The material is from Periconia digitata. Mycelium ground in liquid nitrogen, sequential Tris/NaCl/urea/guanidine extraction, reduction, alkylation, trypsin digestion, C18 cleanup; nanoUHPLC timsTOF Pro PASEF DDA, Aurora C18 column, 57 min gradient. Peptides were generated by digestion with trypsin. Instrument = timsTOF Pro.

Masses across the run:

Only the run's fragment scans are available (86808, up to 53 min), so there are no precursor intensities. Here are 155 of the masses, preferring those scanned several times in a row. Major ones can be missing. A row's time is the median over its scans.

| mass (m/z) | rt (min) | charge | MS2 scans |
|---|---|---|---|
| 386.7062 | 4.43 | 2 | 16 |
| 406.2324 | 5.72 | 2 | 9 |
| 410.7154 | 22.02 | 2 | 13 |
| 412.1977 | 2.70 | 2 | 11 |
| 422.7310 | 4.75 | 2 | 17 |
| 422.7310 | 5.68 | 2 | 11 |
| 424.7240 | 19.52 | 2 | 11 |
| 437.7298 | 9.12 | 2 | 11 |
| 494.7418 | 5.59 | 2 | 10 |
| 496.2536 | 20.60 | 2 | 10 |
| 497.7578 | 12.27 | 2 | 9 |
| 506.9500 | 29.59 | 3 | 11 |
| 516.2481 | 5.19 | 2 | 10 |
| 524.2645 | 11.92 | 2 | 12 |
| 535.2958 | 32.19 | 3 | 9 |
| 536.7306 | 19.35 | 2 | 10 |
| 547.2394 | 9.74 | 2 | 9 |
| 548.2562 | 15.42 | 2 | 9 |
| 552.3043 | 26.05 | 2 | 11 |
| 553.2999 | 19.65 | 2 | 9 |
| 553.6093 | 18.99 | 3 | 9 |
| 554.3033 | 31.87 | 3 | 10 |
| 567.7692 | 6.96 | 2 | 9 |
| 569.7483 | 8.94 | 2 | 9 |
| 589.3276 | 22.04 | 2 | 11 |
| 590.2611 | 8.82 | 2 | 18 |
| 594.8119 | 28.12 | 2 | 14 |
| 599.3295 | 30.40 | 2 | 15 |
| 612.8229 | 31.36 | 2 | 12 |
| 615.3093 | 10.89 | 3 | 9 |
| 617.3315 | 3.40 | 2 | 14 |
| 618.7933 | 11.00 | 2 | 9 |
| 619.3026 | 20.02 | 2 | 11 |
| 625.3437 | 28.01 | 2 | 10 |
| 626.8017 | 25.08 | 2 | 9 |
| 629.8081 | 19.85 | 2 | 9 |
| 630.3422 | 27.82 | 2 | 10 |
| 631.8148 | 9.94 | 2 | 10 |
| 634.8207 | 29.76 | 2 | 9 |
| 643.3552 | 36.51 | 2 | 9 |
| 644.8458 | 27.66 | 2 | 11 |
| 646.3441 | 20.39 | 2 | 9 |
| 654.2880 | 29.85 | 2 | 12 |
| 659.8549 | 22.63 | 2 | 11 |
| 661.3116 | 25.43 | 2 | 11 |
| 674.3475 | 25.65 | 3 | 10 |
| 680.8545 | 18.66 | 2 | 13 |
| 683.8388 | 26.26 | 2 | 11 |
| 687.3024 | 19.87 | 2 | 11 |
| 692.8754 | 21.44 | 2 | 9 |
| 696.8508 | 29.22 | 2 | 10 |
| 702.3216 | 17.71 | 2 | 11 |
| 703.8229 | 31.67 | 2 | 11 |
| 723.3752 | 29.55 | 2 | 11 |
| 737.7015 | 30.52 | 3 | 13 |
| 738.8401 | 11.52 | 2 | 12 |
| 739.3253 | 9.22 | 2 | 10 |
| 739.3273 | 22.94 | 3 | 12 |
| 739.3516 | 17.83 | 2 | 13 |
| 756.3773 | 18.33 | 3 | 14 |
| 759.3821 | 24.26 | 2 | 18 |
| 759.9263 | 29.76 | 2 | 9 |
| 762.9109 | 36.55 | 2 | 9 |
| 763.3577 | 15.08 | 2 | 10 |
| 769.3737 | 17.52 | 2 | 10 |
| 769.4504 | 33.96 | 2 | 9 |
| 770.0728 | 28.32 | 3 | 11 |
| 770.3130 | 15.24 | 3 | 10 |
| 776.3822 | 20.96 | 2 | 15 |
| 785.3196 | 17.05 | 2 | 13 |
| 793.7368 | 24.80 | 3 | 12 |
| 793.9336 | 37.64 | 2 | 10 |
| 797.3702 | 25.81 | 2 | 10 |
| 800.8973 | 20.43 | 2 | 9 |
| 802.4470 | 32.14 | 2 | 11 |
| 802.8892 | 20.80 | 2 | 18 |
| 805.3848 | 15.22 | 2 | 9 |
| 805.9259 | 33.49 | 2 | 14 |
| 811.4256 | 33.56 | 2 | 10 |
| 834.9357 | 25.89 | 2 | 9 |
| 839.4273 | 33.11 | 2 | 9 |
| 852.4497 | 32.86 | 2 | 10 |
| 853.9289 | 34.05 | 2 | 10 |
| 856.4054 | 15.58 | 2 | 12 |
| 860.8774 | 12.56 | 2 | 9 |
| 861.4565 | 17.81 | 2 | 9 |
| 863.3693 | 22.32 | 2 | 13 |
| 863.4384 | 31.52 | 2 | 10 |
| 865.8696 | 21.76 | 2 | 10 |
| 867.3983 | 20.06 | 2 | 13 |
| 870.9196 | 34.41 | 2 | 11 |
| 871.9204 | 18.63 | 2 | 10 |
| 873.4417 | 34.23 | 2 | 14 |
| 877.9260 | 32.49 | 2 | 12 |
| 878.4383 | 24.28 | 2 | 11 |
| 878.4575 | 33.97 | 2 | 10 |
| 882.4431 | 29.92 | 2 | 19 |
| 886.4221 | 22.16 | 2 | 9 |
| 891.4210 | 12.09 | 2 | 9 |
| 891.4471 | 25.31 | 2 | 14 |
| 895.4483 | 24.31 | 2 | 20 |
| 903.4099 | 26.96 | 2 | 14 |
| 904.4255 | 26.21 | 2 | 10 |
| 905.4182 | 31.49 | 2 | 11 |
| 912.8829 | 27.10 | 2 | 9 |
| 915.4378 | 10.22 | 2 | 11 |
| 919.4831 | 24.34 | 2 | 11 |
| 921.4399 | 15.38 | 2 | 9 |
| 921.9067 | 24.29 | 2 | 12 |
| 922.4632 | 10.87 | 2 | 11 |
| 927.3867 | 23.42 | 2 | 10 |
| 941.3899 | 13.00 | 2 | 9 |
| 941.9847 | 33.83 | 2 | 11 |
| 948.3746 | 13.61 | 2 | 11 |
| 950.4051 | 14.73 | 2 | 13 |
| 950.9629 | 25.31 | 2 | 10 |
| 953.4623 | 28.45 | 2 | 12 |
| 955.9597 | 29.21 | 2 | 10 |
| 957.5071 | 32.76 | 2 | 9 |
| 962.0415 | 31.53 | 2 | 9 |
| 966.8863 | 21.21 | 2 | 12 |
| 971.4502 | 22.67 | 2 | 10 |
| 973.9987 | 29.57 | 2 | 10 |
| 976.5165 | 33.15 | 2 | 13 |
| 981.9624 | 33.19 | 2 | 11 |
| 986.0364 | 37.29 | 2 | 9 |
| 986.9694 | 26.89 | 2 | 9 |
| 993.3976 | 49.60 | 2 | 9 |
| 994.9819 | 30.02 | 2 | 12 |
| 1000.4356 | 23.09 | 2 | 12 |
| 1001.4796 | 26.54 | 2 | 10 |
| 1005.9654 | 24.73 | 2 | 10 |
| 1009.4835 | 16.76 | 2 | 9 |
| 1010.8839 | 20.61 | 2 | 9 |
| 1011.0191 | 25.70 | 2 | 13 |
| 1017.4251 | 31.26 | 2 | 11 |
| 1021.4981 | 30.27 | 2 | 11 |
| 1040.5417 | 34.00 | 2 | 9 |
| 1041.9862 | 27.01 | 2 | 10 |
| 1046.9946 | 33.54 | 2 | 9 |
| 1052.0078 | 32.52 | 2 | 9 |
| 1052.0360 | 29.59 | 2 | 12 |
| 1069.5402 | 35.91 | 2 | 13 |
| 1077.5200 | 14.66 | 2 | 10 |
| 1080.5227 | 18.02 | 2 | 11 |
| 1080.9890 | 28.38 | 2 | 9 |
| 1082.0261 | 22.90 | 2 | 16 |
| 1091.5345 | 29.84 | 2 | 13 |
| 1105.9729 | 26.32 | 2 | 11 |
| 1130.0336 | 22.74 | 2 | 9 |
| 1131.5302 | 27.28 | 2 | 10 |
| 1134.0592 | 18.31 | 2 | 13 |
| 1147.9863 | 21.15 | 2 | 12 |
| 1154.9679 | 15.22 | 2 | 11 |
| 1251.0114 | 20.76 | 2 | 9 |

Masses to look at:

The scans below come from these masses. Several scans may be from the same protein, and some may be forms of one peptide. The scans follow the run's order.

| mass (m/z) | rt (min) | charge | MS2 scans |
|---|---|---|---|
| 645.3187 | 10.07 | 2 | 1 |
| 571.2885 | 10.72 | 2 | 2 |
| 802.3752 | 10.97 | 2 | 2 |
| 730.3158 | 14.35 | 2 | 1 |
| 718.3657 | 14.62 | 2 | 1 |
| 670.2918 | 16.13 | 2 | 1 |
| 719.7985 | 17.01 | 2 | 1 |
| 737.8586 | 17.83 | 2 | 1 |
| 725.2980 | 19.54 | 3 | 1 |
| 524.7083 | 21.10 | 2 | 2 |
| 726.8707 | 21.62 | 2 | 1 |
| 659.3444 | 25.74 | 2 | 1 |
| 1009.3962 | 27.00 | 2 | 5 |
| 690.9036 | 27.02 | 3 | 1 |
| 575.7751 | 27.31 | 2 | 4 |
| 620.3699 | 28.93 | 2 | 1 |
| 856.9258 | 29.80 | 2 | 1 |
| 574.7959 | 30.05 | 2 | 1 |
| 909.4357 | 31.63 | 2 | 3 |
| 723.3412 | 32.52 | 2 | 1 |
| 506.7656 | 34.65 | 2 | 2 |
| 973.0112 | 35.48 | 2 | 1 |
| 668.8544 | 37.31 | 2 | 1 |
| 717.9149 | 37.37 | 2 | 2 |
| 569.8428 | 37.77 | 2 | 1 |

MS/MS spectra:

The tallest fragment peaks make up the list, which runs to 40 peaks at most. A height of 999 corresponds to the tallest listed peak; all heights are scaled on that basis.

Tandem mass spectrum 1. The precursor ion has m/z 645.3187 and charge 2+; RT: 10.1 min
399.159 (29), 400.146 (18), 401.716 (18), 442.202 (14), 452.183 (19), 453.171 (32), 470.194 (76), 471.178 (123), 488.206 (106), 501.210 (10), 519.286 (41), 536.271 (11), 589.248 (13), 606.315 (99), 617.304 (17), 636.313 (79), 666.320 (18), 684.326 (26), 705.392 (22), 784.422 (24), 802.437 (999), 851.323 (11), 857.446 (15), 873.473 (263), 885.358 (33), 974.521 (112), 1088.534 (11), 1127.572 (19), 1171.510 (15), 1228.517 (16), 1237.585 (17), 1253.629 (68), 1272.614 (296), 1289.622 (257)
Assigned peaks: 519.286 -> y_5; 606.315 -> y_6 +S; 802.437 -> y_8 +PV; 873.473 -> y_9 +A; 974.521 -> y_10 +T; 488.206 -> b_6; 684.326 -> b_8 +PV; 784.422 -> y_8-H2O; 536.271 -> y_11-NH3++; 1127.572 -> y_12-H2O; 399.159 -> b_5-H2O; 400.146 -> b_5-NH3; 470.194 -> b_6-H2O; 471.178 -> b_6-NH3; 666.320 -> b_8-H2O; 636.313 -> prec-H2O++
Top candidate: GSGNTAPVSGTVSR
Probability correct: 90%
From: GATA-type domain-containing protein (PDIGIT_LOCUS1545, A0A9W4U533)

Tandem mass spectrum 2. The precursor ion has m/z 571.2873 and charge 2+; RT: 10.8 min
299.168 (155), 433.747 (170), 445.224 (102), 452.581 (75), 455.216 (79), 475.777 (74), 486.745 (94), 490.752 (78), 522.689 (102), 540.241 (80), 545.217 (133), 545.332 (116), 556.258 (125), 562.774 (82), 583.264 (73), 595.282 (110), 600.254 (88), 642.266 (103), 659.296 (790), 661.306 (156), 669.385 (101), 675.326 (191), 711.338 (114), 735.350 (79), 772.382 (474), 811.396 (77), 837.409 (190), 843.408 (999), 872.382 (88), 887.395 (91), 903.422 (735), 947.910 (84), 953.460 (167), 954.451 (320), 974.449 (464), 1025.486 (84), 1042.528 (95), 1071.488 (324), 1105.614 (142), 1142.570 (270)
Assigned peaks: 659.296 -> y_6; 772.382 -> y_7 +L; 843.408 -> y_8 +A; 1042.528 -> y_10 +AQ; 299.168 -> b_3 +VAQ; 455.216 -> y_4-H2O; 642.266 -> y_6-NH3; 953.460 -> y_9-H2O; 954.451 -> y_9-NH3; 1025.486 -> y_10-NH3; 562.774 -> prec-NH3++
Top candidate: VAQALDANDPK
Probability correct: 80%
Lower-ranked matches: something else (20%)
From: Probable methionine--tRNA ligase, mitochondrial (PDIGIT_LOCUS14817, A0A9W4XZ82), if the peptide is right

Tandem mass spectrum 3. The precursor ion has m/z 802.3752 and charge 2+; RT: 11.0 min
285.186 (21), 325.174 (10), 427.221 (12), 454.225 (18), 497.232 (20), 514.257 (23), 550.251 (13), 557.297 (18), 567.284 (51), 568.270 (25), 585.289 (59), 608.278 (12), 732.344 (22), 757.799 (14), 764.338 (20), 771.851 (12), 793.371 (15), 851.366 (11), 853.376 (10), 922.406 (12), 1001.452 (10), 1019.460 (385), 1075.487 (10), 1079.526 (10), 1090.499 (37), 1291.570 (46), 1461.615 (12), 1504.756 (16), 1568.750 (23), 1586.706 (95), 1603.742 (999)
Assigned peaks: 764.338 -> y_8; 851.366 -> y_9 +S; 922.406 -> y_10 +A; 1019.460 -> y_11 +P; 1090.499 -> y_12 +A; 1291.570 -> y_14 +NS; 427.221 -> b_5; 514.257 -> b_6 +S; 585.289 -> b_7 +A; 1001.452 -> y_11-H2O; 497.232 -> b_6-NH3; 567.284 -> b_7-H2O; 568.270 -> b_7-NH3; 557.297 -> a_7; 793.371 -> prec-H2O++; 1603.742 -> prec
Top candidate: AAGLNSAPASSGDEAGTK
Probability correct: 90%
From: Signal recognition particle receptor subunit alpha homolog (PDIGIT_LOCUS1440, A0A9W4U4U4)

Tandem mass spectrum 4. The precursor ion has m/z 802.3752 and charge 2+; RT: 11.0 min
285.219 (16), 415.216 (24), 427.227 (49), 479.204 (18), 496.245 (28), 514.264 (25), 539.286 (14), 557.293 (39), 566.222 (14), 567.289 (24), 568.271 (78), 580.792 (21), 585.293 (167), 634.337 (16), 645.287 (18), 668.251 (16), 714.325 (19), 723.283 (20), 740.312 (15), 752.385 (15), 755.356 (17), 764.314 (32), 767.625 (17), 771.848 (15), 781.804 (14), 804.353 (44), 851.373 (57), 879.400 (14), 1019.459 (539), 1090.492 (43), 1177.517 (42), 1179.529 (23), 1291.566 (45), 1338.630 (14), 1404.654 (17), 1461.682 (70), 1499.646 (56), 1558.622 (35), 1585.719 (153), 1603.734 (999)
The same precursor as scan 3 and at about the same time. Shared peaks include that scan's b_5, b_6, b_7, y_9, y_11, y_12 and y_14.
Assigned peaks: 851.373 -> y_9; 1019.459 -> y_11 +PA; 1090.492 -> y_12 +A; 1177.517 -> y_13 +S; 1291.566 -> y_14 +N; 1404.654 -> y_15 +L; 1461.682 -> y_16 +G; 427.227 -> b_5; 514.264 -> b_6 +S; 585.293 -> b_7 +A; 496.245 -> b_6-H2O; 567.289 -> b_7-H2O; 568.271 -> b_7-NH3
Top candidate: AAGLNSAPASSGDEAGTK
Probability correct: 90%
From: Signal recognition particle receptor subunit alpha homolog (PDIGIT_LOCUS1440, A0A9W4U4U4)

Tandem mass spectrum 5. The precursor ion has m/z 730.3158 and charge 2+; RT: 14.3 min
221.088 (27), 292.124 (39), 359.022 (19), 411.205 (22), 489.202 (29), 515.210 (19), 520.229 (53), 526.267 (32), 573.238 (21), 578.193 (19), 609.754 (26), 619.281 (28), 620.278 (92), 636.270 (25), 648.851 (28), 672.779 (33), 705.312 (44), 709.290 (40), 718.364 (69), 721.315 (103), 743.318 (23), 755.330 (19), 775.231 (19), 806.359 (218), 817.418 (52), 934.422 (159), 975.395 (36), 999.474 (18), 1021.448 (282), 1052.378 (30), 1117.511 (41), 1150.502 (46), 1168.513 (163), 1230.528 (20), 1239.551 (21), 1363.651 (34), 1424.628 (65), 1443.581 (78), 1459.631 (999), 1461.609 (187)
Assigned peaks: 705.312 -> y_6; 806.359 -> y_7 +T; 934.422 -> y_8 +Q; 1021.448 -> y_9 +S; 1168.513 -> y_10 +F; 1239.551 -> y_11 +A; 620.278 -> y_11++; 221.088 -> b_2 +GY; 292.124 -> b_3 +A; 755.330 -> b_7; 1150.502 -> y_10-H2O; 636.270 -> b_6-H2O; 721.315 -> prec-H2O++; 1459.631 -> prec
Top candidate: GYAFSQTDESQAR
Probability correct: 99%
From: Phospholipid-transporting ATPase (PDIGIT_LOCUS10454, A0A9W4XX98)

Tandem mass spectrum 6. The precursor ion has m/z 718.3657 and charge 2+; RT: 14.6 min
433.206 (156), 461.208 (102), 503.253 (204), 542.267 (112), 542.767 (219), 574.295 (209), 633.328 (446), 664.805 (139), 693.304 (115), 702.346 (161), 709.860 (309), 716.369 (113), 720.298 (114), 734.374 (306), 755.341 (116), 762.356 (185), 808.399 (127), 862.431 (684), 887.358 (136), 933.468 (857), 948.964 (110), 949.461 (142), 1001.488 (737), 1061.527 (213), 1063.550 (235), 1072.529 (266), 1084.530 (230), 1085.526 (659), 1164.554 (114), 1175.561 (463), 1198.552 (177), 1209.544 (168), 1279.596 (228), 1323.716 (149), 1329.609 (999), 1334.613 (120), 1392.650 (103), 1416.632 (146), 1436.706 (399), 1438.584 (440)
Assigned peaks: 633.328 -> y_6; 734.374 -> y_7 +T; 862.431 -> y_8 +Q; 933.468 -> y_9 +A; 1061.527 -> y_10 +Q; 1175.561 -> y_11 +N; 503.253 -> b_4; 574.295 -> b_5 +A; 702.346 -> b_6 +Q; 716.369 -> y_7-H2O; 1072.529 -> b_10-H2O; 461.208 -> internal-FNQA
Top candidate: IFNQAQTTVSGNR
Probability correct: 99%
From: Phospholipid-transporting ATPase (PDIGIT_LOCUS10454, A0A9W4XX98)

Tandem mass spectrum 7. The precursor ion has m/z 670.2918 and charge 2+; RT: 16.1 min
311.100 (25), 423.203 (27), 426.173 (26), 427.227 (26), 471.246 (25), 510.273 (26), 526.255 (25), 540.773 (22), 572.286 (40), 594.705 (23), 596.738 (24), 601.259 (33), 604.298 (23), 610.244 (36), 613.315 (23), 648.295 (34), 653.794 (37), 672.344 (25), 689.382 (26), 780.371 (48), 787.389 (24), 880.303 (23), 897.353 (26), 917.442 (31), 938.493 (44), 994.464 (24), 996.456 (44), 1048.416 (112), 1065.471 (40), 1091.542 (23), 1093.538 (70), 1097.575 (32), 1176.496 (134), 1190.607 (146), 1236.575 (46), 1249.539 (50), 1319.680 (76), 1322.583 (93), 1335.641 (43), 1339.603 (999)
Assigned peaks: 1048.416 -> y_9; 1176.496 -> y_10 +K
Top candidate: YKDC[+57.0215]MAGYGFK
Probability correct: 50%
Lower-ranked matches: something else (50%)
From: Cytochrome c oxidase copper chaperone (PDIGIT_LOCUS4586, A0A9W4UAS4), if the peptide is right

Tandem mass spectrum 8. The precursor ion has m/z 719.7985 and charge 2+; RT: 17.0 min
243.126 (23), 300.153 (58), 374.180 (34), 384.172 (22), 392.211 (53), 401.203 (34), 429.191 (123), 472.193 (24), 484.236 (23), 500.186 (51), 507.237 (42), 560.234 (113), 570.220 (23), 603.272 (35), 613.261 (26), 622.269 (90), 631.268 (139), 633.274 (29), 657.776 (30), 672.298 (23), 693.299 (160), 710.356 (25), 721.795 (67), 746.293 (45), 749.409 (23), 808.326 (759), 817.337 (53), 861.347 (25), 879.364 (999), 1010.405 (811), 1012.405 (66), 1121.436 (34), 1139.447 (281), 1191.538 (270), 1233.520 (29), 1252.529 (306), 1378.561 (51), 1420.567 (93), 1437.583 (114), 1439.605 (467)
Assigned peaks: 392.211 -> y_4; 507.237 -> y_5 +D; 622.269 -> y_6 +D; 693.299 -> y_7 +A; 808.326 -> y_8 +D; 879.364 -> y_9 +A; 1010.405 -> y_10 +M; 1139.447 -> y_11 +E; 570.220 -> y_11++; 1252.529 -> y_12 +L; 300.153 -> b_3 +ADL; 429.191 -> b_4 +E; 560.234 -> b_5 +M; 631.268 -> b_6 +A; 746.293 -> b_7 +D; 817.337 -> b_8 +A; 861.347 -> y_9-H2O; 1121.436 -> y_11-H2O; 613.261 -> b_6-H2O; 401.203 -> a_4; 603.272 -> a_6
Top candidate: ADLEMADADDTSGK
Probability correct: 99%
From: GATA-type domain-containing protein (PDIGIT_LOCUS1545, A0A9W4U533)

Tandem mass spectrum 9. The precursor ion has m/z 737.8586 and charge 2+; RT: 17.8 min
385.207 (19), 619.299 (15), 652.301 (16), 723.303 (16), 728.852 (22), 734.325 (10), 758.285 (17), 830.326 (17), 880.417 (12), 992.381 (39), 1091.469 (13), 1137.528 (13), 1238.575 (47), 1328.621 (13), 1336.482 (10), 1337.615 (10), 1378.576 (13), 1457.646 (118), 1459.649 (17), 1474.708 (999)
Assigned peaks: 1137.528 -> y_10; 1238.575 -> y_11 +T; 1328.621 -> b_12; 728.852 -> prec-H2O++; 1474.708 -> prec
Top candidate: HVTQEDFDLATAK
Probability correct: 75%
Lower-ranked matches: something else (25%)
From: 26S proteasome regulatory subunit 8 homolog (PDIGIT_LOCUS13838, A0A9W4XQL3), if the peptide is right

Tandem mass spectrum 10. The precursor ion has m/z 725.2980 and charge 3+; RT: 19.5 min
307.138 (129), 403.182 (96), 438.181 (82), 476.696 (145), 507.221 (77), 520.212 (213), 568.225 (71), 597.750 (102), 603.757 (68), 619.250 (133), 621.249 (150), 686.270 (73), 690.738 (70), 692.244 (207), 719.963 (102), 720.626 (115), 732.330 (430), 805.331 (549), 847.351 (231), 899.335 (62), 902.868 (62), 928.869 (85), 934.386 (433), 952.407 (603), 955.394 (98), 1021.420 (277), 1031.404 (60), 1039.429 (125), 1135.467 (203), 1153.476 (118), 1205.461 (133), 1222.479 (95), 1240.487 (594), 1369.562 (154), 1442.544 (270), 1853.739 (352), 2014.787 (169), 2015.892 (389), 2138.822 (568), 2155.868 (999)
Assigned peaks: 307.138 -> y_2 +C[+57.0215]K; 507.221 -> y_4 +AE; 732.330 -> y_6 +PQ; 847.351 -> y_7 +D; 934.386 -> y_8 +S; 1021.420 -> y_9 +S; 1135.467 -> y_10 +N; 568.225 -> y_10++; 1222.479 -> y_11 +S; 1369.562 -> y_12 +F; 692.244 -> b_5; 805.331 -> b_6 +L; 952.407 -> b_7 +F; 476.696 -> b_7++; 1039.429 -> b_8 +S; 520.212 -> b_8++; 1153.476 -> b_9 +N; 1240.487 -> b_10 +S; 1442.544 -> b_12 +SD; 1205.461 -> y_11-NH3
Top candidate: RDEC[+57.0215]MLFSNSSDPQAEC[+57.0215]K
Probability correct: 99%
From: Cytochrome c oxidase copper chaperone (PDIGIT_LOCUS4586, A0A9W4UAS4)

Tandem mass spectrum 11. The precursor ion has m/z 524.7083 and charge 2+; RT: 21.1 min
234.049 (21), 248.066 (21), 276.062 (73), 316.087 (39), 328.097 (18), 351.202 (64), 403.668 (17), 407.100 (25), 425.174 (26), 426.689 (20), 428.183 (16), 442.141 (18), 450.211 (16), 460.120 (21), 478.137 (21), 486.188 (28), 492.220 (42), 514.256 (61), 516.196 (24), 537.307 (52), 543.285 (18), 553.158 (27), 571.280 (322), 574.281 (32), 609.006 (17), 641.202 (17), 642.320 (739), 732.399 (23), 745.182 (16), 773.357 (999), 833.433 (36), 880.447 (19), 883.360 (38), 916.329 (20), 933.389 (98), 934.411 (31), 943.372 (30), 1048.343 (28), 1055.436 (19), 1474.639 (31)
Assigned peaks: 351.202 -> y_3 +GFK; 514.256 -> y_4 +Y; 571.280 -> y_5 +G; 642.320 -> y_6 +A; 773.357 -> y_7 +M; 933.389 -> y_8 +C[+57.0215]; 276.062 -> b_2 +DC[+57.0215]; 407.100 -> b_3 +M; 478.137 -> b_4 +A; 460.120 -> b_4-H2O; 248.066 -> a_2; 516.196 -> prec-NH3++; 425.174 -> internal-GYGF
Top candidate: DC[+57.0215]MAGYGFK
Probability correct: 99%
From: Cytochrome c oxidase copper chaperone (PDIGIT_LOCUS4586, A0A9W4UAS4)

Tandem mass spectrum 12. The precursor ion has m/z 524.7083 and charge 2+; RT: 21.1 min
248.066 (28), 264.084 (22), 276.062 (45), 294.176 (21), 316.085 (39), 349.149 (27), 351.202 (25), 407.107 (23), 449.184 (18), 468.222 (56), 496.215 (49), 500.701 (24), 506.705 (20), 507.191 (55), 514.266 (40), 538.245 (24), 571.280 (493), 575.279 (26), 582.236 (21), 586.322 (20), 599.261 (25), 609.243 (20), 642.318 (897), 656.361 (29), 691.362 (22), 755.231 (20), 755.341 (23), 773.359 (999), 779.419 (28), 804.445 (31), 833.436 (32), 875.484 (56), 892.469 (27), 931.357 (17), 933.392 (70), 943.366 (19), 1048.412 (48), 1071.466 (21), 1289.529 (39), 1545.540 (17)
The same precursor as scan 11 and at about the same time. Shared peaks include that scan's b_2, b_3, y_3, y_4, y_5, y_6, y_7 and y_8.
Assigned peaks: 294.176 -> y_2 +FK; 351.202 -> y_3 +G; 514.266 -> y_4 +Y; 571.280 -> y_5 +G; 642.318 -> y_6 +A; 773.359 -> y_7 +M; 933.392 -> y_8 +C[+57.0215]; 276.062 -> b_2 +DC[+57.0215]; 407.107 -> b_3 +M; 755.231 -> b_7; 248.066 -> a_2; 1048.412 -> prec; 349.149 -> internal-AGYG
Top candidate: DC[+57.0215]MAGYGFK
Probability correct: 99%
From: Cytochrome c oxidase copper chaperone (PDIGIT_LOCUS4586, A0A9W4UAS4)

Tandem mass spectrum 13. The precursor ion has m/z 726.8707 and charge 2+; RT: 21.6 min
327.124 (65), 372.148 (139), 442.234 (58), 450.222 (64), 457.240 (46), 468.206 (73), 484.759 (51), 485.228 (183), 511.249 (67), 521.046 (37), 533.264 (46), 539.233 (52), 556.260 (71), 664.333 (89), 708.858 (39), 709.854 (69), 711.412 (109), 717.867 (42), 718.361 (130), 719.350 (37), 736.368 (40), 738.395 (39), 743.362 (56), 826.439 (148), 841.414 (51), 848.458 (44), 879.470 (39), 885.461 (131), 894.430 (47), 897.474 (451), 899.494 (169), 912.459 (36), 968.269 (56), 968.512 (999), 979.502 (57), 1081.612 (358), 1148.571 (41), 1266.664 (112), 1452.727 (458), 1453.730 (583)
Assigned peaks: 442.234 -> y_4; 711.412 -> y_7 +AVV; 826.439 -> y_8 +D; 897.474 -> y_9 +A; 968.512 -> y_10 +A; 484.759 -> y_10++; 1081.612 -> y_11 +I; 1266.664 -> y_13 +AN; 372.148 -> b_4; 485.228 -> b_5 +I; 912.459 -> b_10; 1148.571 -> b_12 +VH; 879.470 -> y_9-H2O; 468.206 -> b_5-NH3; 894.430 -> b_10-H2O; 457.240 -> a_5; 717.867 -> prec-H2O++; 718.361 -> prec-NH3++
Top candidate: DAANIAADAVVHASK
Probability correct: 99%
From: Signal recognition particle receptor subunit alpha homolog (PDIGIT_LOCUS1440, A0A9W4U4U4)

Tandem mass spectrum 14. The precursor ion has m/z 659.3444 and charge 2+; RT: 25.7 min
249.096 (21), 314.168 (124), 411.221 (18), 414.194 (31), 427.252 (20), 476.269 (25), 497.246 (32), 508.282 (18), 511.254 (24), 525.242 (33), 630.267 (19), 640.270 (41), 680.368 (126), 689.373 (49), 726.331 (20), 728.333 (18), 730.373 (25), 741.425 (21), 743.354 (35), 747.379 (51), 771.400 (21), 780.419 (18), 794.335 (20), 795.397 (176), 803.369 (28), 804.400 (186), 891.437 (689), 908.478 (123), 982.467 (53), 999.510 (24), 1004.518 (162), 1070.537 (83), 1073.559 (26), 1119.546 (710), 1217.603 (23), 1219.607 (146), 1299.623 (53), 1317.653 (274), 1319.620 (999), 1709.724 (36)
Assigned peaks: 476.269 -> y_4; 689.373 -> y_6 +NV; 804.400 -> y_7 +D; 891.437 -> y_8 +S; 1004.518 -> y_9 +I; 1119.546 -> y_10 +D; 314.168 -> b_3 +VVD; 427.252 -> b_4 +I; 743.354 -> b_7 +SDN; 1070.537 -> b_10 +VDI; 726.331 -> b_7-NH3
Top candidate: VVDISDNVDITK
Probability correct: 99%
From: 26S proteasome regulatory subunit 8 homolog (PDIGIT_LOCUS13838, A0A9W4XQL3)

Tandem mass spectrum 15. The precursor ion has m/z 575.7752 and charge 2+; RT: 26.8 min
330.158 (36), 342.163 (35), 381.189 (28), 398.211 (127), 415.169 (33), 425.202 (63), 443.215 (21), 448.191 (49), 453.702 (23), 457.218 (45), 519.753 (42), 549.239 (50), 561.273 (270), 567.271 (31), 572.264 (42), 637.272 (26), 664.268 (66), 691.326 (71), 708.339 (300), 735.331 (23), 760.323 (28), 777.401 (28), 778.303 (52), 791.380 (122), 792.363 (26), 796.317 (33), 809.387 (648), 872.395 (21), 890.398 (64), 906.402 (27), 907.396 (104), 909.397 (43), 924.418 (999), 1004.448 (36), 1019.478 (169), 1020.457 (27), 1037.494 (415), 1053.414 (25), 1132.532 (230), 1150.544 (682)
Assigned peaks: 398.211 -> y_3 +HNK; 561.273 -> y_4 +Y; 708.339 -> y_5 +F; 809.387 -> y_6 +T; 924.418 -> y_7 +D; 1037.494 -> y_8 +L; 342.163 -> b_3 +[+42.0106]-ALD; 443.215 -> b_4 +T; 890.398 -> b_7 +FYH; 1004.448 -> b_8 +N; 381.189 -> y_3-NH3; 791.380 -> y_6-H2O; 792.363 -> y_6-NH3; 906.402 -> y_7-H2O; 907.396 -> y_7-NH3; 453.702 -> y_7-H2O++; 1019.478 -> y_8-H2O; 425.202 -> b_4-H2O; 572.264 -> b_5-H2O; 735.331 -> b_6-H2O; 872.395 -> b_7-H2O; 1150.544 -> prec; 415.169 -> internal-YHN; 448.191 -> internal-FYH; 549.239 -> internal-TFYH
Top candidate: [+42.0106]-ALDTFYHNK
Probability correct: 99%
From: 26S proteasome regulatory subunit 8 homolog (PDIGIT_LOCUS13838, A0A9W4XQL3)

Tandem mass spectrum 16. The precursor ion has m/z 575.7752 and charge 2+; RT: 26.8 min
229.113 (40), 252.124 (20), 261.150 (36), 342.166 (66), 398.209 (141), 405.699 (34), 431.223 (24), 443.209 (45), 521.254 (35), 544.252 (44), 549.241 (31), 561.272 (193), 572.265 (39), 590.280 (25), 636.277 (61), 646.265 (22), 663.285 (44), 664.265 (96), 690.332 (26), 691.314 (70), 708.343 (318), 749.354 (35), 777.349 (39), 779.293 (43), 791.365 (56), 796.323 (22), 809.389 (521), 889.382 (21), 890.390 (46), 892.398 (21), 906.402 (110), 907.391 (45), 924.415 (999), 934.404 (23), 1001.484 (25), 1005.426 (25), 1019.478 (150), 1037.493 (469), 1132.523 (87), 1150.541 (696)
The same precursor as scan 15 and at about the same time. The peaks in common include that scan's b_4, b_7, y_3, y_4, y_5, y_6, y_7 and y_8.
Assigned peaks: 261.150 -> y_2 +NK; 398.209 -> y_3 +H; 561.272 -> y_4 +Y; 708.343 -> y_5 +F; 809.389 -> y_6 +T; 924.415 -> y_7 +D; 1037.493 -> y_8 +L; 342.166 -> b_3 +[+42.0106]-ALD; 443.209 -> b_4 +T; 590.280 -> b_5 +F; 890.390 -> b_7 +YH; 544.252 -> y_4-NH3; 691.314 -> y_5-NH3; 791.365 -> y_6-H2O; 906.402 -> y_7-H2O; 907.391 -> y_7-NH3; 1019.478 -> y_8-H2O; 572.265 -> b_5-H2O; 1150.541 -> prec; 549.241 -> internal-TFYH
Top candidate: [+42.0106]-ALDTFYHNK
Probability correct: 99%
From: 26S proteasome regulatory subunit 8 homolog (PDIGIT_LOCUS13838, A0A9W4XQL3)

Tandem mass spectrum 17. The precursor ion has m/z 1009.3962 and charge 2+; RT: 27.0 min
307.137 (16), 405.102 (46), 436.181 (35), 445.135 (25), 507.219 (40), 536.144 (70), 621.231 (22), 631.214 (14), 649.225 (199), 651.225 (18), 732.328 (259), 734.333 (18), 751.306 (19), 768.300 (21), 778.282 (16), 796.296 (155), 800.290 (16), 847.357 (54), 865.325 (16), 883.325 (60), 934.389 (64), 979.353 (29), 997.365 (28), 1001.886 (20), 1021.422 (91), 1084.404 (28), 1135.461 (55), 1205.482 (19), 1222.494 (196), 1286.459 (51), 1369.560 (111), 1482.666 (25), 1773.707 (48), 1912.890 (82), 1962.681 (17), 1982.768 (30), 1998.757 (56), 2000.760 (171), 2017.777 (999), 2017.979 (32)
Compared with scan 10, the neutral mass is about 156.09 Da lighter. Shared peaks include that scan's y_4, y_6, y_7, y_8, y_9, y_10, y_11 and y_12. Shifted by that mass: scan 10's b_5 to 536.144 (b_4 here), b_6 to 649.225 (b_5 here), b_7 to 796.296 (b_6 here), b_8 to 883.325 (b_7 here), b_9 to 997.365 (b_8 here).
Assigned peaks: 307.137 -> y_2 +C[+57.0215]K; 436.181 -> y_3 +E; 507.219 -> y_4 +A; 732.328 -> y_6 +PQ; 847.357 -> y_7 +D; 934.389 -> y_8 +S; 1021.422 -> y_9 +S; 1135.461 -> y_10 +N; 1222.494 -> y_11 +S; 1369.560 -> y_12 +F; 1773.707 -> y_15 +C[+57.0215]ML; 405.102 -> b_3 +DEC[+57.0215]; 536.144 -> b_4 +M; 649.225 -> b_5 +L; 796.296 -> b_6 +F; 883.325 -> b_7 +S; 997.365 -> b_8 +N; 1084.404 -> b_9 +S; 1286.459 -> b_11 +SD; 631.214 -> b_5-H2O; 778.282 -> b_6-H2O; 865.325 -> b_7-H2O; 979.353 -> b_8-H2O; 621.231 -> a_5; 768.300 -> a_6; 2017.777 -> prec
Top candidate: DEC[+57.0215]MLFSNSSDPQAEC[+57.0215]K
Probability correct: 99%
From: Cytochrome c oxidase copper chaperone (PDIGIT_LOCUS4586, A0A9W4UAS4)

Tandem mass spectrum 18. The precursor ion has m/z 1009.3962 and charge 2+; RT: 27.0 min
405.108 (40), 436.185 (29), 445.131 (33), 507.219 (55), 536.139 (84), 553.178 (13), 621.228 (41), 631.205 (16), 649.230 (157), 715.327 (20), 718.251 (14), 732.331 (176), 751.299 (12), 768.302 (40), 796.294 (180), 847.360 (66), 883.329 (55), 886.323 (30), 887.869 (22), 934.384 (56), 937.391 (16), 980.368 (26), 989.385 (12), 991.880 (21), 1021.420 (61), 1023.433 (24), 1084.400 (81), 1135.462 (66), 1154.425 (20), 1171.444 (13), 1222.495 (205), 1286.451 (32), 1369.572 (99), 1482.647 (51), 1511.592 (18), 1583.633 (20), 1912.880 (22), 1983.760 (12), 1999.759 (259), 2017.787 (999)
Same precursor as scan 17 and at about the same time. Recurring here: scan 17's y_4, y_6, y_7, y_8, y_9, y_10, y_11 and y_12.
Assigned peaks: 436.185 -> y_3 +EC[+57.0215]K; 507.219 -> y_4 +A; 732.331 -> y_6 +PQ; 847.360 -> y_7 +D; 934.384 -> y_8 +S; 1021.420 -> y_9 +S; 1135.462 -> y_10 +N; 1222.495 -> y_11 +S; 1369.572 -> y_12 +F; 1482.647 -> y_13 +L; 405.108 -> b_3 +DEC[+57.0215]; 536.139 -> b_4 +M; 649.230 -> b_5 +L; 796.294 -> b_6 +F; 883.329 -> b_7 +S; 1084.400 -> b_9 +NS; 1171.444 -> b_10 +S; 1286.451 -> b_11 +D; 1511.592 -> b_13 +PQ; 1154.425 -> b_10-NH3; 768.302 -> a_6; 2017.787 -> prec
Top candidate: DEC[+57.0215]MLFSNSSDPQAEC[+57.0215]K
Probability correct: 99%
From: Cytochrome c oxidase copper chaperone (PDIGIT_LOCUS4586, A0A9W4UAS4)

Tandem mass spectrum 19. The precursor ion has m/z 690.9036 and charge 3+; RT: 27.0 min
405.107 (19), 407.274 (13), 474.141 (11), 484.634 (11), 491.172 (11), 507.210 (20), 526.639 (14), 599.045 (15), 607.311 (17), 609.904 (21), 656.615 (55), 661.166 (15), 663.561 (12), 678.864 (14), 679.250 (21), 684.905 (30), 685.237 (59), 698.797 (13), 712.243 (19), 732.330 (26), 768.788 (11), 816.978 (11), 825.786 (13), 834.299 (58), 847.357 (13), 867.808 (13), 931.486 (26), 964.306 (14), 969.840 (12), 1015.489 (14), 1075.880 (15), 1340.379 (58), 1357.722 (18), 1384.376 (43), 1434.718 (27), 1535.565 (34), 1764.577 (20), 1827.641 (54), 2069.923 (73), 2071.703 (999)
Assigned peaks: 732.330 -> y_6; 1535.565 -> y_13; 405.107 -> b_3 +DEC[+57.0215]; 1764.577 -> b_15; 969.840 -> y_16-NH3++; 684.905 -> prec-H2O+++; 685.237 -> prec-NH3+++
Top candidate: DEC[+57.0215]MLFSNSSDPQAEC[+57.0215]K and an iron(III) ion in place of three protons (+52.911 Da), position not fixed by the fragments
Probability correct: 40%
Lower-ranked matches: something else (60%)
From: Cytochrome c oxidase copper chaperone (PDIGIT_LOCUS4586, A0A9W4UAS4), if the peptide is right

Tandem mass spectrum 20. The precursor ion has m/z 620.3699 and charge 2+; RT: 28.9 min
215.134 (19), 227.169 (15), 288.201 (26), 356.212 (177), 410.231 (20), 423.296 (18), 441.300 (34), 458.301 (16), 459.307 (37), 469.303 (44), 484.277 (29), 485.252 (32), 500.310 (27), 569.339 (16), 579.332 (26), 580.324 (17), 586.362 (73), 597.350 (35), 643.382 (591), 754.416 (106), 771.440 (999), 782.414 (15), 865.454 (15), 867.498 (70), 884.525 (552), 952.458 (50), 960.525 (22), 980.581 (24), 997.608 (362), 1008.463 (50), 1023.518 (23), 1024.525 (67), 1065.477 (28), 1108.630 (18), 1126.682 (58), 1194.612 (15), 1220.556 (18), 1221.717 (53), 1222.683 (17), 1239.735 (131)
Assigned peaks: 288.201 -> y_2 +LR; 458.301 -> y_4 +AV; 586.362 -> y_5 +Q; 643.382 -> y_6 +G; 771.440 -> y_7 +Q; 884.525 -> y_8 +I; 997.608 -> y_9 +I; 356.212 -> b_3 +LEI; 469.303 -> b_4 +I; 597.350 -> b_5 +Q; 569.339 -> y_5-NH3; 754.416 -> y_7-NH3; 867.498 -> y_8-NH3; 980.581 -> y_9-NH3; 1108.630 -> y_10-H2O; 580.324 -> b_5-NH3; 215.134 -> a_2; 441.300 -> a_4; 1239.735 -> prec
Top candidate: LEIIQGQAVLR
Probability correct: 99%
From: 26S proteasome regulatory subunit 8 homolog (PDIGIT_LOCUS13838, A0A9W4XQL3)

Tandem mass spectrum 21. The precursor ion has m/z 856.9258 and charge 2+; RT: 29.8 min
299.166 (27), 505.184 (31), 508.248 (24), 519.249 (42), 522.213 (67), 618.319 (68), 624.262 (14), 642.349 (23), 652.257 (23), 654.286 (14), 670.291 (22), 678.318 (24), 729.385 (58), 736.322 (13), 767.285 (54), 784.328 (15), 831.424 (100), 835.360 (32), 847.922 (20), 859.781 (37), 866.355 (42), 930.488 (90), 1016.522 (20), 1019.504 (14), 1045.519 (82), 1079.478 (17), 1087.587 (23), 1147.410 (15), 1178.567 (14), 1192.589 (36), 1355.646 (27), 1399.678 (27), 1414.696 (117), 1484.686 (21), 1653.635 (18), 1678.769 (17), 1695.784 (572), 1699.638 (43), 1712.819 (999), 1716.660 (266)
Assigned peaks: 642.349 -> y_6; 729.385 -> y_7 +S; 1016.522 -> y_10 +GMV; 1414.696 -> y_14; 299.166 -> b_3 +QGI; 508.248 -> b_5-NH3; 847.922 -> prec-H2O++
Top candidate: QGIPETAGMVSPAELGR
Probability correct: 90%
From: Phospholipid-transporting ATPase (PDIGIT_LOCUS10454, A0A9W4XX98)

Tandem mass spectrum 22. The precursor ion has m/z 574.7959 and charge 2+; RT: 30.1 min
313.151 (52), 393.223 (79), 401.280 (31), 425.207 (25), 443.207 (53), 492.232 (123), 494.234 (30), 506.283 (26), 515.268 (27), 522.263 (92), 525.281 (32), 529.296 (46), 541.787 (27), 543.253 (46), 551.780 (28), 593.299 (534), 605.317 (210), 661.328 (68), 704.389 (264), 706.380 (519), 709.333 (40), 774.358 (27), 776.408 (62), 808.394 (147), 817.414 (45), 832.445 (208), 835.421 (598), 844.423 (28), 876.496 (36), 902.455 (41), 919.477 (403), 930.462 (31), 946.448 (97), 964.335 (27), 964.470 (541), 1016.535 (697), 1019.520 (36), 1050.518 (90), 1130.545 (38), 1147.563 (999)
Assigned peaks: 393.223 -> y_3 +FAR; 522.263 -> y_4 +E; 593.299 -> y_5 +A; 706.380 -> y_6 +I; 835.421 -> y_7 +E; 964.470 -> y_8 +E; 443.207 -> b_4; 817.414 -> y_7-H2O; 946.448 -> y_8-H2O; 425.207 -> b_4-H2O
Top candidate: ALEEIAEFAR
Probability correct: 99%
From: Probable methionine--tRNA ligase, mitochondrial (PDIGIT_LOCUS14817, A0A9W4XZ82)
Another precursor seems to contribute: MPSQVLWMR, 2+, precursor 574.29. Ions: 492.232 -> y_3; 543.253 -> b_5; 605.317 -> y_4; 704.389 -> y_5; 832.445 -> y_6; 919.477 -> y_7

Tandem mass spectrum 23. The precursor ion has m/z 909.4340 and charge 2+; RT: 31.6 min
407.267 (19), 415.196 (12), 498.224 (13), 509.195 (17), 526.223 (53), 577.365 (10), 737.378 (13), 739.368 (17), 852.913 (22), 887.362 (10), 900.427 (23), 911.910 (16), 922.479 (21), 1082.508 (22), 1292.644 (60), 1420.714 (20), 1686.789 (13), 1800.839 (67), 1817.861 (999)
Assigned peaks: 407.267 -> y_3 +FLK; 577.365 -> y_5 +GL; 922.479 -> y_8 +NAC[+57.0215]; 1082.508 -> y_9 +C[+57.0215]; 1292.644 -> y_11 +PL; 1420.714 -> y_12 +Q; 739.368 -> y_13++ +G; 526.223 -> b_5; 1686.789 -> y_15-NH3; 509.195 -> b_5-NH3; 900.427 -> prec-H2O++; 1817.861 -> prec
Top candidate: NPEGQPLC[+57.0215]NAC[+57.0215]GLFLK
Probability correct: 90%
From: GATA-type domain-containing protein (PDIGIT_LOCUS1545, A0A9W4U533)

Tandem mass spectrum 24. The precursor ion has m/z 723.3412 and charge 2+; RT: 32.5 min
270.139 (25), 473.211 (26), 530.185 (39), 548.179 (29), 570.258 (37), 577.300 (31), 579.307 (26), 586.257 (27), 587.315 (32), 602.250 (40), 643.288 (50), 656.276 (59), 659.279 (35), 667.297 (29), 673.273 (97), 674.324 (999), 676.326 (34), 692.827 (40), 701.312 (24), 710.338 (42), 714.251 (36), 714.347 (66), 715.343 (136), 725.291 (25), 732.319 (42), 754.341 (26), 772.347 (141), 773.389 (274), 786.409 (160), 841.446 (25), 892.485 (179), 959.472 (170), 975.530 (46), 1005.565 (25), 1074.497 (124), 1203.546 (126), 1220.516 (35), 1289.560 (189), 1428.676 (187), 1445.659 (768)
Assigned peaks: 674.324 -> y_5; 773.389 -> y_6 +V; 959.472 -> y_7 +W; 1074.497 -> y_8 +D; 1203.546 -> y_9 +E; 673.273 -> b_5; 772.347 -> b_6 +V; 754.341 -> b_6-H2O; 1445.659 -> prec
Top candidate: LEEDWVPC[+57.0215]LER
Probability correct: 99%
From: EthD domain-containing protein (PDIGIT_LOCUS5748, A0A9W4XIC2)

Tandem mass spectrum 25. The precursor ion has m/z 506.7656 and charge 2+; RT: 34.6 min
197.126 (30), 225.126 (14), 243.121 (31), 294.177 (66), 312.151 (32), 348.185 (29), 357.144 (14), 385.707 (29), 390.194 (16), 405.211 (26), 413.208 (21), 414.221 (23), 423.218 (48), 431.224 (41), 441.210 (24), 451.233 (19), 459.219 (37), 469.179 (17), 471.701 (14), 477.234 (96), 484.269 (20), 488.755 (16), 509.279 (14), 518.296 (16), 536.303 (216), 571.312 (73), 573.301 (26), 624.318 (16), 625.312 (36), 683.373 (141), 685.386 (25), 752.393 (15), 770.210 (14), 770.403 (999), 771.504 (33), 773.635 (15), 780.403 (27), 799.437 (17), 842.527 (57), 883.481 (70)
Assigned peaks: 294.177 -> y_2 +FK; 423.218 -> y_3 +E; 536.303 -> y_4 +L; 683.373 -> y_5 +F; 770.403 -> y_6 +S; 385.707 -> y_6++; 883.481 -> y_7 +I; 477.234 -> b_4; 405.211 -> y_3-H2O; 518.296 -> y_4-H2O; 752.393 -> y_6-H2O; 225.126 -> b_2-H2O; 312.151 -> b_3-H2O; 459.219 -> b_4-H2O
Top candidate: EISFLEFK
Probability correct: 99%
From: EthD domain-containing protein (PDIGIT_LOCUS5748, A0A9W4XIC2)

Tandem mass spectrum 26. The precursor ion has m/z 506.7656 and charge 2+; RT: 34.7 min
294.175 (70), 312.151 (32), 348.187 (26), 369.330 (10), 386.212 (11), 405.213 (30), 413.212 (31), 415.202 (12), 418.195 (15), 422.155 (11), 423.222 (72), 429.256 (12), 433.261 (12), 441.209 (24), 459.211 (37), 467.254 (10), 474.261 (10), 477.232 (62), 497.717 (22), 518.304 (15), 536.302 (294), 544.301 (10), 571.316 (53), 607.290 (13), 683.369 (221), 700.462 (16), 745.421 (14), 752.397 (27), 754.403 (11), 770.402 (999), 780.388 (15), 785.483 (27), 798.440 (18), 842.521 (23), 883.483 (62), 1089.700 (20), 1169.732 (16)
The same precursor as scan 25 and at about the same time. Shared peaks include that scan's b_4, y_2, y_3, y_4, y_5, y_6 and y_7.
Assigned peaks: 294.175 -> y_2 +FK; 423.222 -> y_3 +E; 536.302 -> y_4 +L; 683.369 -> y_5 +F; 770.402 -> y_6 +S; 883.483 -> y_7 +I; 477.232 -> b_4; 405.213 -> y_3-H2O; 752.397 -> y_6-H2O; 312.151 -> b_3-H2O; 348.187 -> internal-ISF
Top candidate: EISFLEFK
Probability correct: 99%
From: EthD domain-containing protein (PDIGIT_LOCUS5748, A0A9W4XIC2)

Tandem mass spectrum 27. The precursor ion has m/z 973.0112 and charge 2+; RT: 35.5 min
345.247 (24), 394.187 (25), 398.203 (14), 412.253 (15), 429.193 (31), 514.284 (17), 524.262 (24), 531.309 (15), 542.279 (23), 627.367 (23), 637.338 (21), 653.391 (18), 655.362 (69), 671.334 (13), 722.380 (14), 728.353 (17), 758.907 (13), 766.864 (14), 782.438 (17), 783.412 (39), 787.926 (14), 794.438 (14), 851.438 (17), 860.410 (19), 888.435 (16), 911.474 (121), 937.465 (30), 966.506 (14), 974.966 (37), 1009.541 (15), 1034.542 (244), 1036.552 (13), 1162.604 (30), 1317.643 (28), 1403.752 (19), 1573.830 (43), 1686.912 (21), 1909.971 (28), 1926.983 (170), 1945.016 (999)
Assigned peaks: 345.247 -> y_3 +VVK; 531.309 -> y_5 +GE; 1034.542 -> y_10; 1162.604 -> y_11 +Q; 1403.752 -> y_13 +LQ; 758.907 -> y_14++ +L; 1573.830 -> y_15 +G; 1686.912 -> y_16 +L; 429.193 -> b_4; 542.279 -> b_5 +L; 655.362 -> b_6 +L; 783.412 -> b_7 +Q; 911.474 -> b_8 +Q; 514.284 -> y_5-NH3; 524.262 -> b_5-H2O; 637.338 -> b_6-H2O; 627.367 -> a_6; 1945.016 -> prec; 412.253 -> internal-GLLQ
Top candidate: EELGLLQQPGSYVGEVVK
Probability correct: 99%
From: 26S proteasome regulatory subunit 8 homolog (PDIGIT_LOCUS13838, A0A9W4XQL3)

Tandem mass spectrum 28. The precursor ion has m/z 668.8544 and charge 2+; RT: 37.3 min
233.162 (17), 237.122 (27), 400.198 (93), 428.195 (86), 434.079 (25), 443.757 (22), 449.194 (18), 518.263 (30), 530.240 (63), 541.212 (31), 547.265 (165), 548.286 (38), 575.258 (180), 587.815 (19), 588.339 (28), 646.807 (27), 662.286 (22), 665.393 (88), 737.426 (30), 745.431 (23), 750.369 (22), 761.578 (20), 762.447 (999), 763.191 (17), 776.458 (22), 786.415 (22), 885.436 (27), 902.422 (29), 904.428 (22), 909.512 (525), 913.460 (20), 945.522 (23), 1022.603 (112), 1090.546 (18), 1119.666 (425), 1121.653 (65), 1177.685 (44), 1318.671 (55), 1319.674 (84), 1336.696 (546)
Assigned peaks: 665.393 -> y_5; 762.447 -> y_6 +P; 909.512 -> y_7 +F; 1022.603 -> y_8 +L; 1119.666 -> y_9 +P; 428.195 -> b_4; 575.258 -> b_5 +F; 745.431 -> y_6-NH3; 400.198 -> a_4; 547.265 -> a_5; 1336.696 -> prec; 588.339 -> internal-PLTYI
Top candidate: C[+57.0215]GPLFPLTYIR
Probability correct: 99%
From: EthD domain-containing protein (PDIGIT_LOCUS5748, A0A9W4XIC2)

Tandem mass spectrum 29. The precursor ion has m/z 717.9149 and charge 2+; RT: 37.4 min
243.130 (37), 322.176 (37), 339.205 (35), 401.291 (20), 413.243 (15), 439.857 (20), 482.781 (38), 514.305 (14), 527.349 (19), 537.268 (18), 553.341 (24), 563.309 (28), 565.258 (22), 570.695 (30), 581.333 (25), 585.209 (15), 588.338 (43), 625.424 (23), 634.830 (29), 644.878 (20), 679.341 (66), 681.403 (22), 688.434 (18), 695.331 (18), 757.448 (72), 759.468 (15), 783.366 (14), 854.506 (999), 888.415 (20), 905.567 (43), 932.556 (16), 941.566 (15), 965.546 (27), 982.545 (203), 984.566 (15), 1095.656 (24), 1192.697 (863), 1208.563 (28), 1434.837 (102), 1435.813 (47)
Assigned peaks: 401.291 -> y_3 +LLR; 757.448 -> y_6 +DQL; 854.506 -> y_7 +P; 1095.656 -> y_9 +LQ; 1192.697 -> y_10 +P; 243.130 -> b_2 +EL; 581.333 -> b_5 +PLQ; 965.546 -> y_8-NH3; 482.781 -> y_8-H2O++; 588.338 -> y_10-NH3++; 644.878 -> y_11-NH3++; 322.176 -> b_3-H2O; 563.309 -> b_5-H2O; 679.341 -> internal-PLQPDQ
Top candidate: ELPLQPDQLLLR
Probability correct: 90%
From: Phospholipid-transporting ATPase (PDIGIT_LOCUS10454, A0A9W4XX98)

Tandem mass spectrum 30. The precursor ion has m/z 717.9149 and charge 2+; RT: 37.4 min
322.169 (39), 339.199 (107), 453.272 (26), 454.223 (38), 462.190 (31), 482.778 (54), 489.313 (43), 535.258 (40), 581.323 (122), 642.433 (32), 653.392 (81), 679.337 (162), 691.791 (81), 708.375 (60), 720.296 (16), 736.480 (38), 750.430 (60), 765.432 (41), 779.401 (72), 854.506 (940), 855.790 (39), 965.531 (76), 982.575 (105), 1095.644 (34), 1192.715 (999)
Same precursor as scan 29 and at about the same time. Shared peaks include scan 29's b_5, y_7, y_9 and y_10.
Assigned peaks: 642.433 -> y_5; 854.506 -> y_7 +PD; 982.575 -> y_8 +Q; 1095.644 -> y_9 +L; 1192.715 -> y_10 +P; 653.392 -> y_11++ +L; 453.272 -> b_4; 581.323 -> b_5 +Q; 965.531 -> y_8-NH3; 482.778 -> y_8-H2O++; 679.337 -> internal-PLQPDQ
Top candidate: ELPLQPDQLLLR
Probability correct: 99%
From: Phospholipid-transporting ATPase (PDIGIT_LOCUS10454, A0A9W4XX98)

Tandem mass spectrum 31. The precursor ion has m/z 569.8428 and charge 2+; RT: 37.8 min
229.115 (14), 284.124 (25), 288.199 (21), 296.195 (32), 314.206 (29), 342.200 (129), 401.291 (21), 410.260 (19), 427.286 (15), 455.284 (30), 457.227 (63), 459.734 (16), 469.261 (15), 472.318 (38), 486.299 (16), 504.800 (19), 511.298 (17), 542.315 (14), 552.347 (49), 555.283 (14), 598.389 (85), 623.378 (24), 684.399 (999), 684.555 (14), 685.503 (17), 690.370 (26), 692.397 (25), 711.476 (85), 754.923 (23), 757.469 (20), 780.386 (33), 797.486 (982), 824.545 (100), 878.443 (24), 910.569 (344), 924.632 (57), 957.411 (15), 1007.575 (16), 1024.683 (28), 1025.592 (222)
Assigned peaks: 288.199 -> y_2 +LR; 401.291 -> y_3 +L; 472.318 -> y_4 +A; 684.399 -> y_6 +DP; 797.486 -> y_7 +L; 910.569 -> y_8 +I; 1025.592 -> y_9 +D; 229.115 -> b_2 +LD; 342.200 -> b_3 +I; 455.284 -> b_4 +L; 552.347 -> y_5-NH3; 1007.575 -> y_9-H2O; 314.206 -> a_3; 427.286 -> a_4; 284.124 -> internal-DPA; 457.227 -> internal-DILD
Top candidate: LDILDPALLR
Probability correct: 99%
From: 26S proteasome regulatory subunit 8 homolog (PDIGIT_LOCUS13838, A0A9W4XQL3)

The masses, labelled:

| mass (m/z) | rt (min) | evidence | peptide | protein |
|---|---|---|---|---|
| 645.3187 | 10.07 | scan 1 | GSGNTAPVSGTVSR | GATA-type domain-containing protein (A0A9W4U533) |
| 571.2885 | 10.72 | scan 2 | VAQALDANDPK (uncertain) | Probable methionine--tRNA ligase, mitochondrial (A0A9W4XZ82), if the peptide is right |
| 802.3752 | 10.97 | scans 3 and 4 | AAGLNSAPASSGDEAGTK | Signal recognition particle receptor subunit alpha homolog (A0A9W4U4U4) |
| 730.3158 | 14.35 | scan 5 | GYAFSQTDESQAR | Phospholipid-transporting ATPase (A0A9W4XX98) |
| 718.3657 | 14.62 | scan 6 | IFNQAQTTVSGNR | Phospholipid-transporting ATPase (A0A9W4XX98) |
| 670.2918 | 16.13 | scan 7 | YKDC[+57.0215]MAGYGFK (uncertain) | Cytochrome c oxidase copper chaperone (A0A9W4UAS4), if the peptide is right |
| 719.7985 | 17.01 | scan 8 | ADLEMADADDTSGK | GATA-type domain-containing protein (A0A9W4U533) |
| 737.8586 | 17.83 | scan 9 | HVTQEDFDLATAK (uncertain) | 26S proteasome regulatory subunit 8 homolog (A0A9W4XQL3), if the peptide is right |
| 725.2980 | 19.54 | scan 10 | RDEC[+57.0215]MLFSNSSDPQAEC[+57.0215]K | Cytochrome c oxidase copper chaperone (A0A9W4UAS4) |
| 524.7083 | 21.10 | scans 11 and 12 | DC[+57.0215]MAGYGFK | Cytochrome c oxidase copper chaperone (A0A9W4UAS4) |
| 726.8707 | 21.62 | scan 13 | DAANIAADAVVHASK | Signal recognition particle receptor subunit alpha homolog (A0A9W4U4U4) |
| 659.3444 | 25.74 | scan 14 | VVDISDNVDITK | 26S proteasome regulatory subunit 8 homolog (A0A9W4XQL3) |
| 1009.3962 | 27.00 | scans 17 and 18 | DEC[+57.0215]MLFSNSSDPQAEC[+57.0215]K | Cytochrome c oxidase copper chaperone (A0A9W4UAS4) |
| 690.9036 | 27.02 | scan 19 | DEC[+57.0215]MLFSNSSDPQAEC[+57.0215]K and an iron(III) ion in place of three protons (+52.911 Da), position not fixed by the fragments (only a guess) | Cytochrome c oxidase copper chaperone (A0A9W4UAS4), if the peptide is right |
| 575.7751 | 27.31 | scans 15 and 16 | [+42.0106]-ALDTFYHNK | 26S proteasome regulatory subunit 8 homolog (A0A9W4XQL3) |
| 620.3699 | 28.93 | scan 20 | LEIIQGQAVLR | 26S proteasome regulatory subunit 8 homolog (A0A9W4XQL3) |
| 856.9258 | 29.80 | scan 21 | QGIPETAGMVSPAELGR | Phospholipid-transporting ATPase (A0A9W4XX98) |
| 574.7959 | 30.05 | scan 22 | ALEEIAEFAR | Probable methionine--tRNA ligase, mitochondrial (A0A9W4XZ82) |
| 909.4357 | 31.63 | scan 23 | NPEGQPLC[+57.0215]NAC[+57.0215]GLFLK | GATA-type domain-containing protein (A0A9W4U533) |
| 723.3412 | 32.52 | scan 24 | LEEDWVPC[+57.0215]LER | EthD domain-containing protein (A0A9W4XIC2) |
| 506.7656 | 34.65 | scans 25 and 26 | EISFLEFK | EthD domain-containing protein (A0A9W4XIC2) |
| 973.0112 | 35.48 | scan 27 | EELGLLQQPGSYVGEVVK | 26S proteasome regulatory subunit 8 homolog (A0A9W4XQL3) |
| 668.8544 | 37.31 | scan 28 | C[+57.0215]GPLFPLTYIR | EthD domain-containing protein (A0A9W4XIC2) |
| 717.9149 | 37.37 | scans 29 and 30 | ELPLQPDQLLLR | Phospholipid-transporting ATPase (A0A9W4XX98) |
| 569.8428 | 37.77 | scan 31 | LDILDPALLR | 26S proteasome regulatory subunit 8 homolog (A0A9W4XQL3) |

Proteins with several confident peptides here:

- Scans 1, 8 and 23: 3 peptides of GATA-type domain-containing protein (PDIGIT_LOCUS1545, A0A9W4U533). These scans cover residues 878-893, 914-927 and 1026-1039 of its 1089 residues.
- Scans 3, 4 and 13: 2 peptides of Signal recognition particle receptor subunit alpha homolog (PDIGIT_LOCUS1440, A0A9W4U4U4). These scans cover residues 217-234 and 507-521 of its 641 residues.
- Scans 5, 6, 21, 29 and 30: 4 peptides of Phospholipid-transporting ATPase (PDIGIT_LOCUS10454, A0A9W4XX98). These scans cover residues 387-403, 434-445, 814-826 and 1314-1326 of its 1348 residues.
- Scans 10, 11, 12, 17 and 18: 3 peptides of Cytochrome c oxidase copper chaperone (PDIGIT_LOCUS4586, A0A9W4UAS4). These scans cover residues 80-97 and 105-113 of its 114 residues. Scans 7 and 19 may belong here too.
- Scans 14, 15, 16, 20, 27 and 31: 5 peptides of 26S proteasome regulatory subunit 8 homolog (PDIGIT_LOCUS13838, A0A9W4XQL3). These scans cover residues 2-10, 16-26, 44-61, 82-93 and 284-293 of its 392 residues. Scan 9 may belong here too.
- Scans 24, 25, 26 and 28: 3 peptides of EthD domain-containing protein (PDIGIT_LOCUS5748, A0A9W4XIC2). These scans cover residues 78-85, 88-98 and 100-110 of its 207 residues.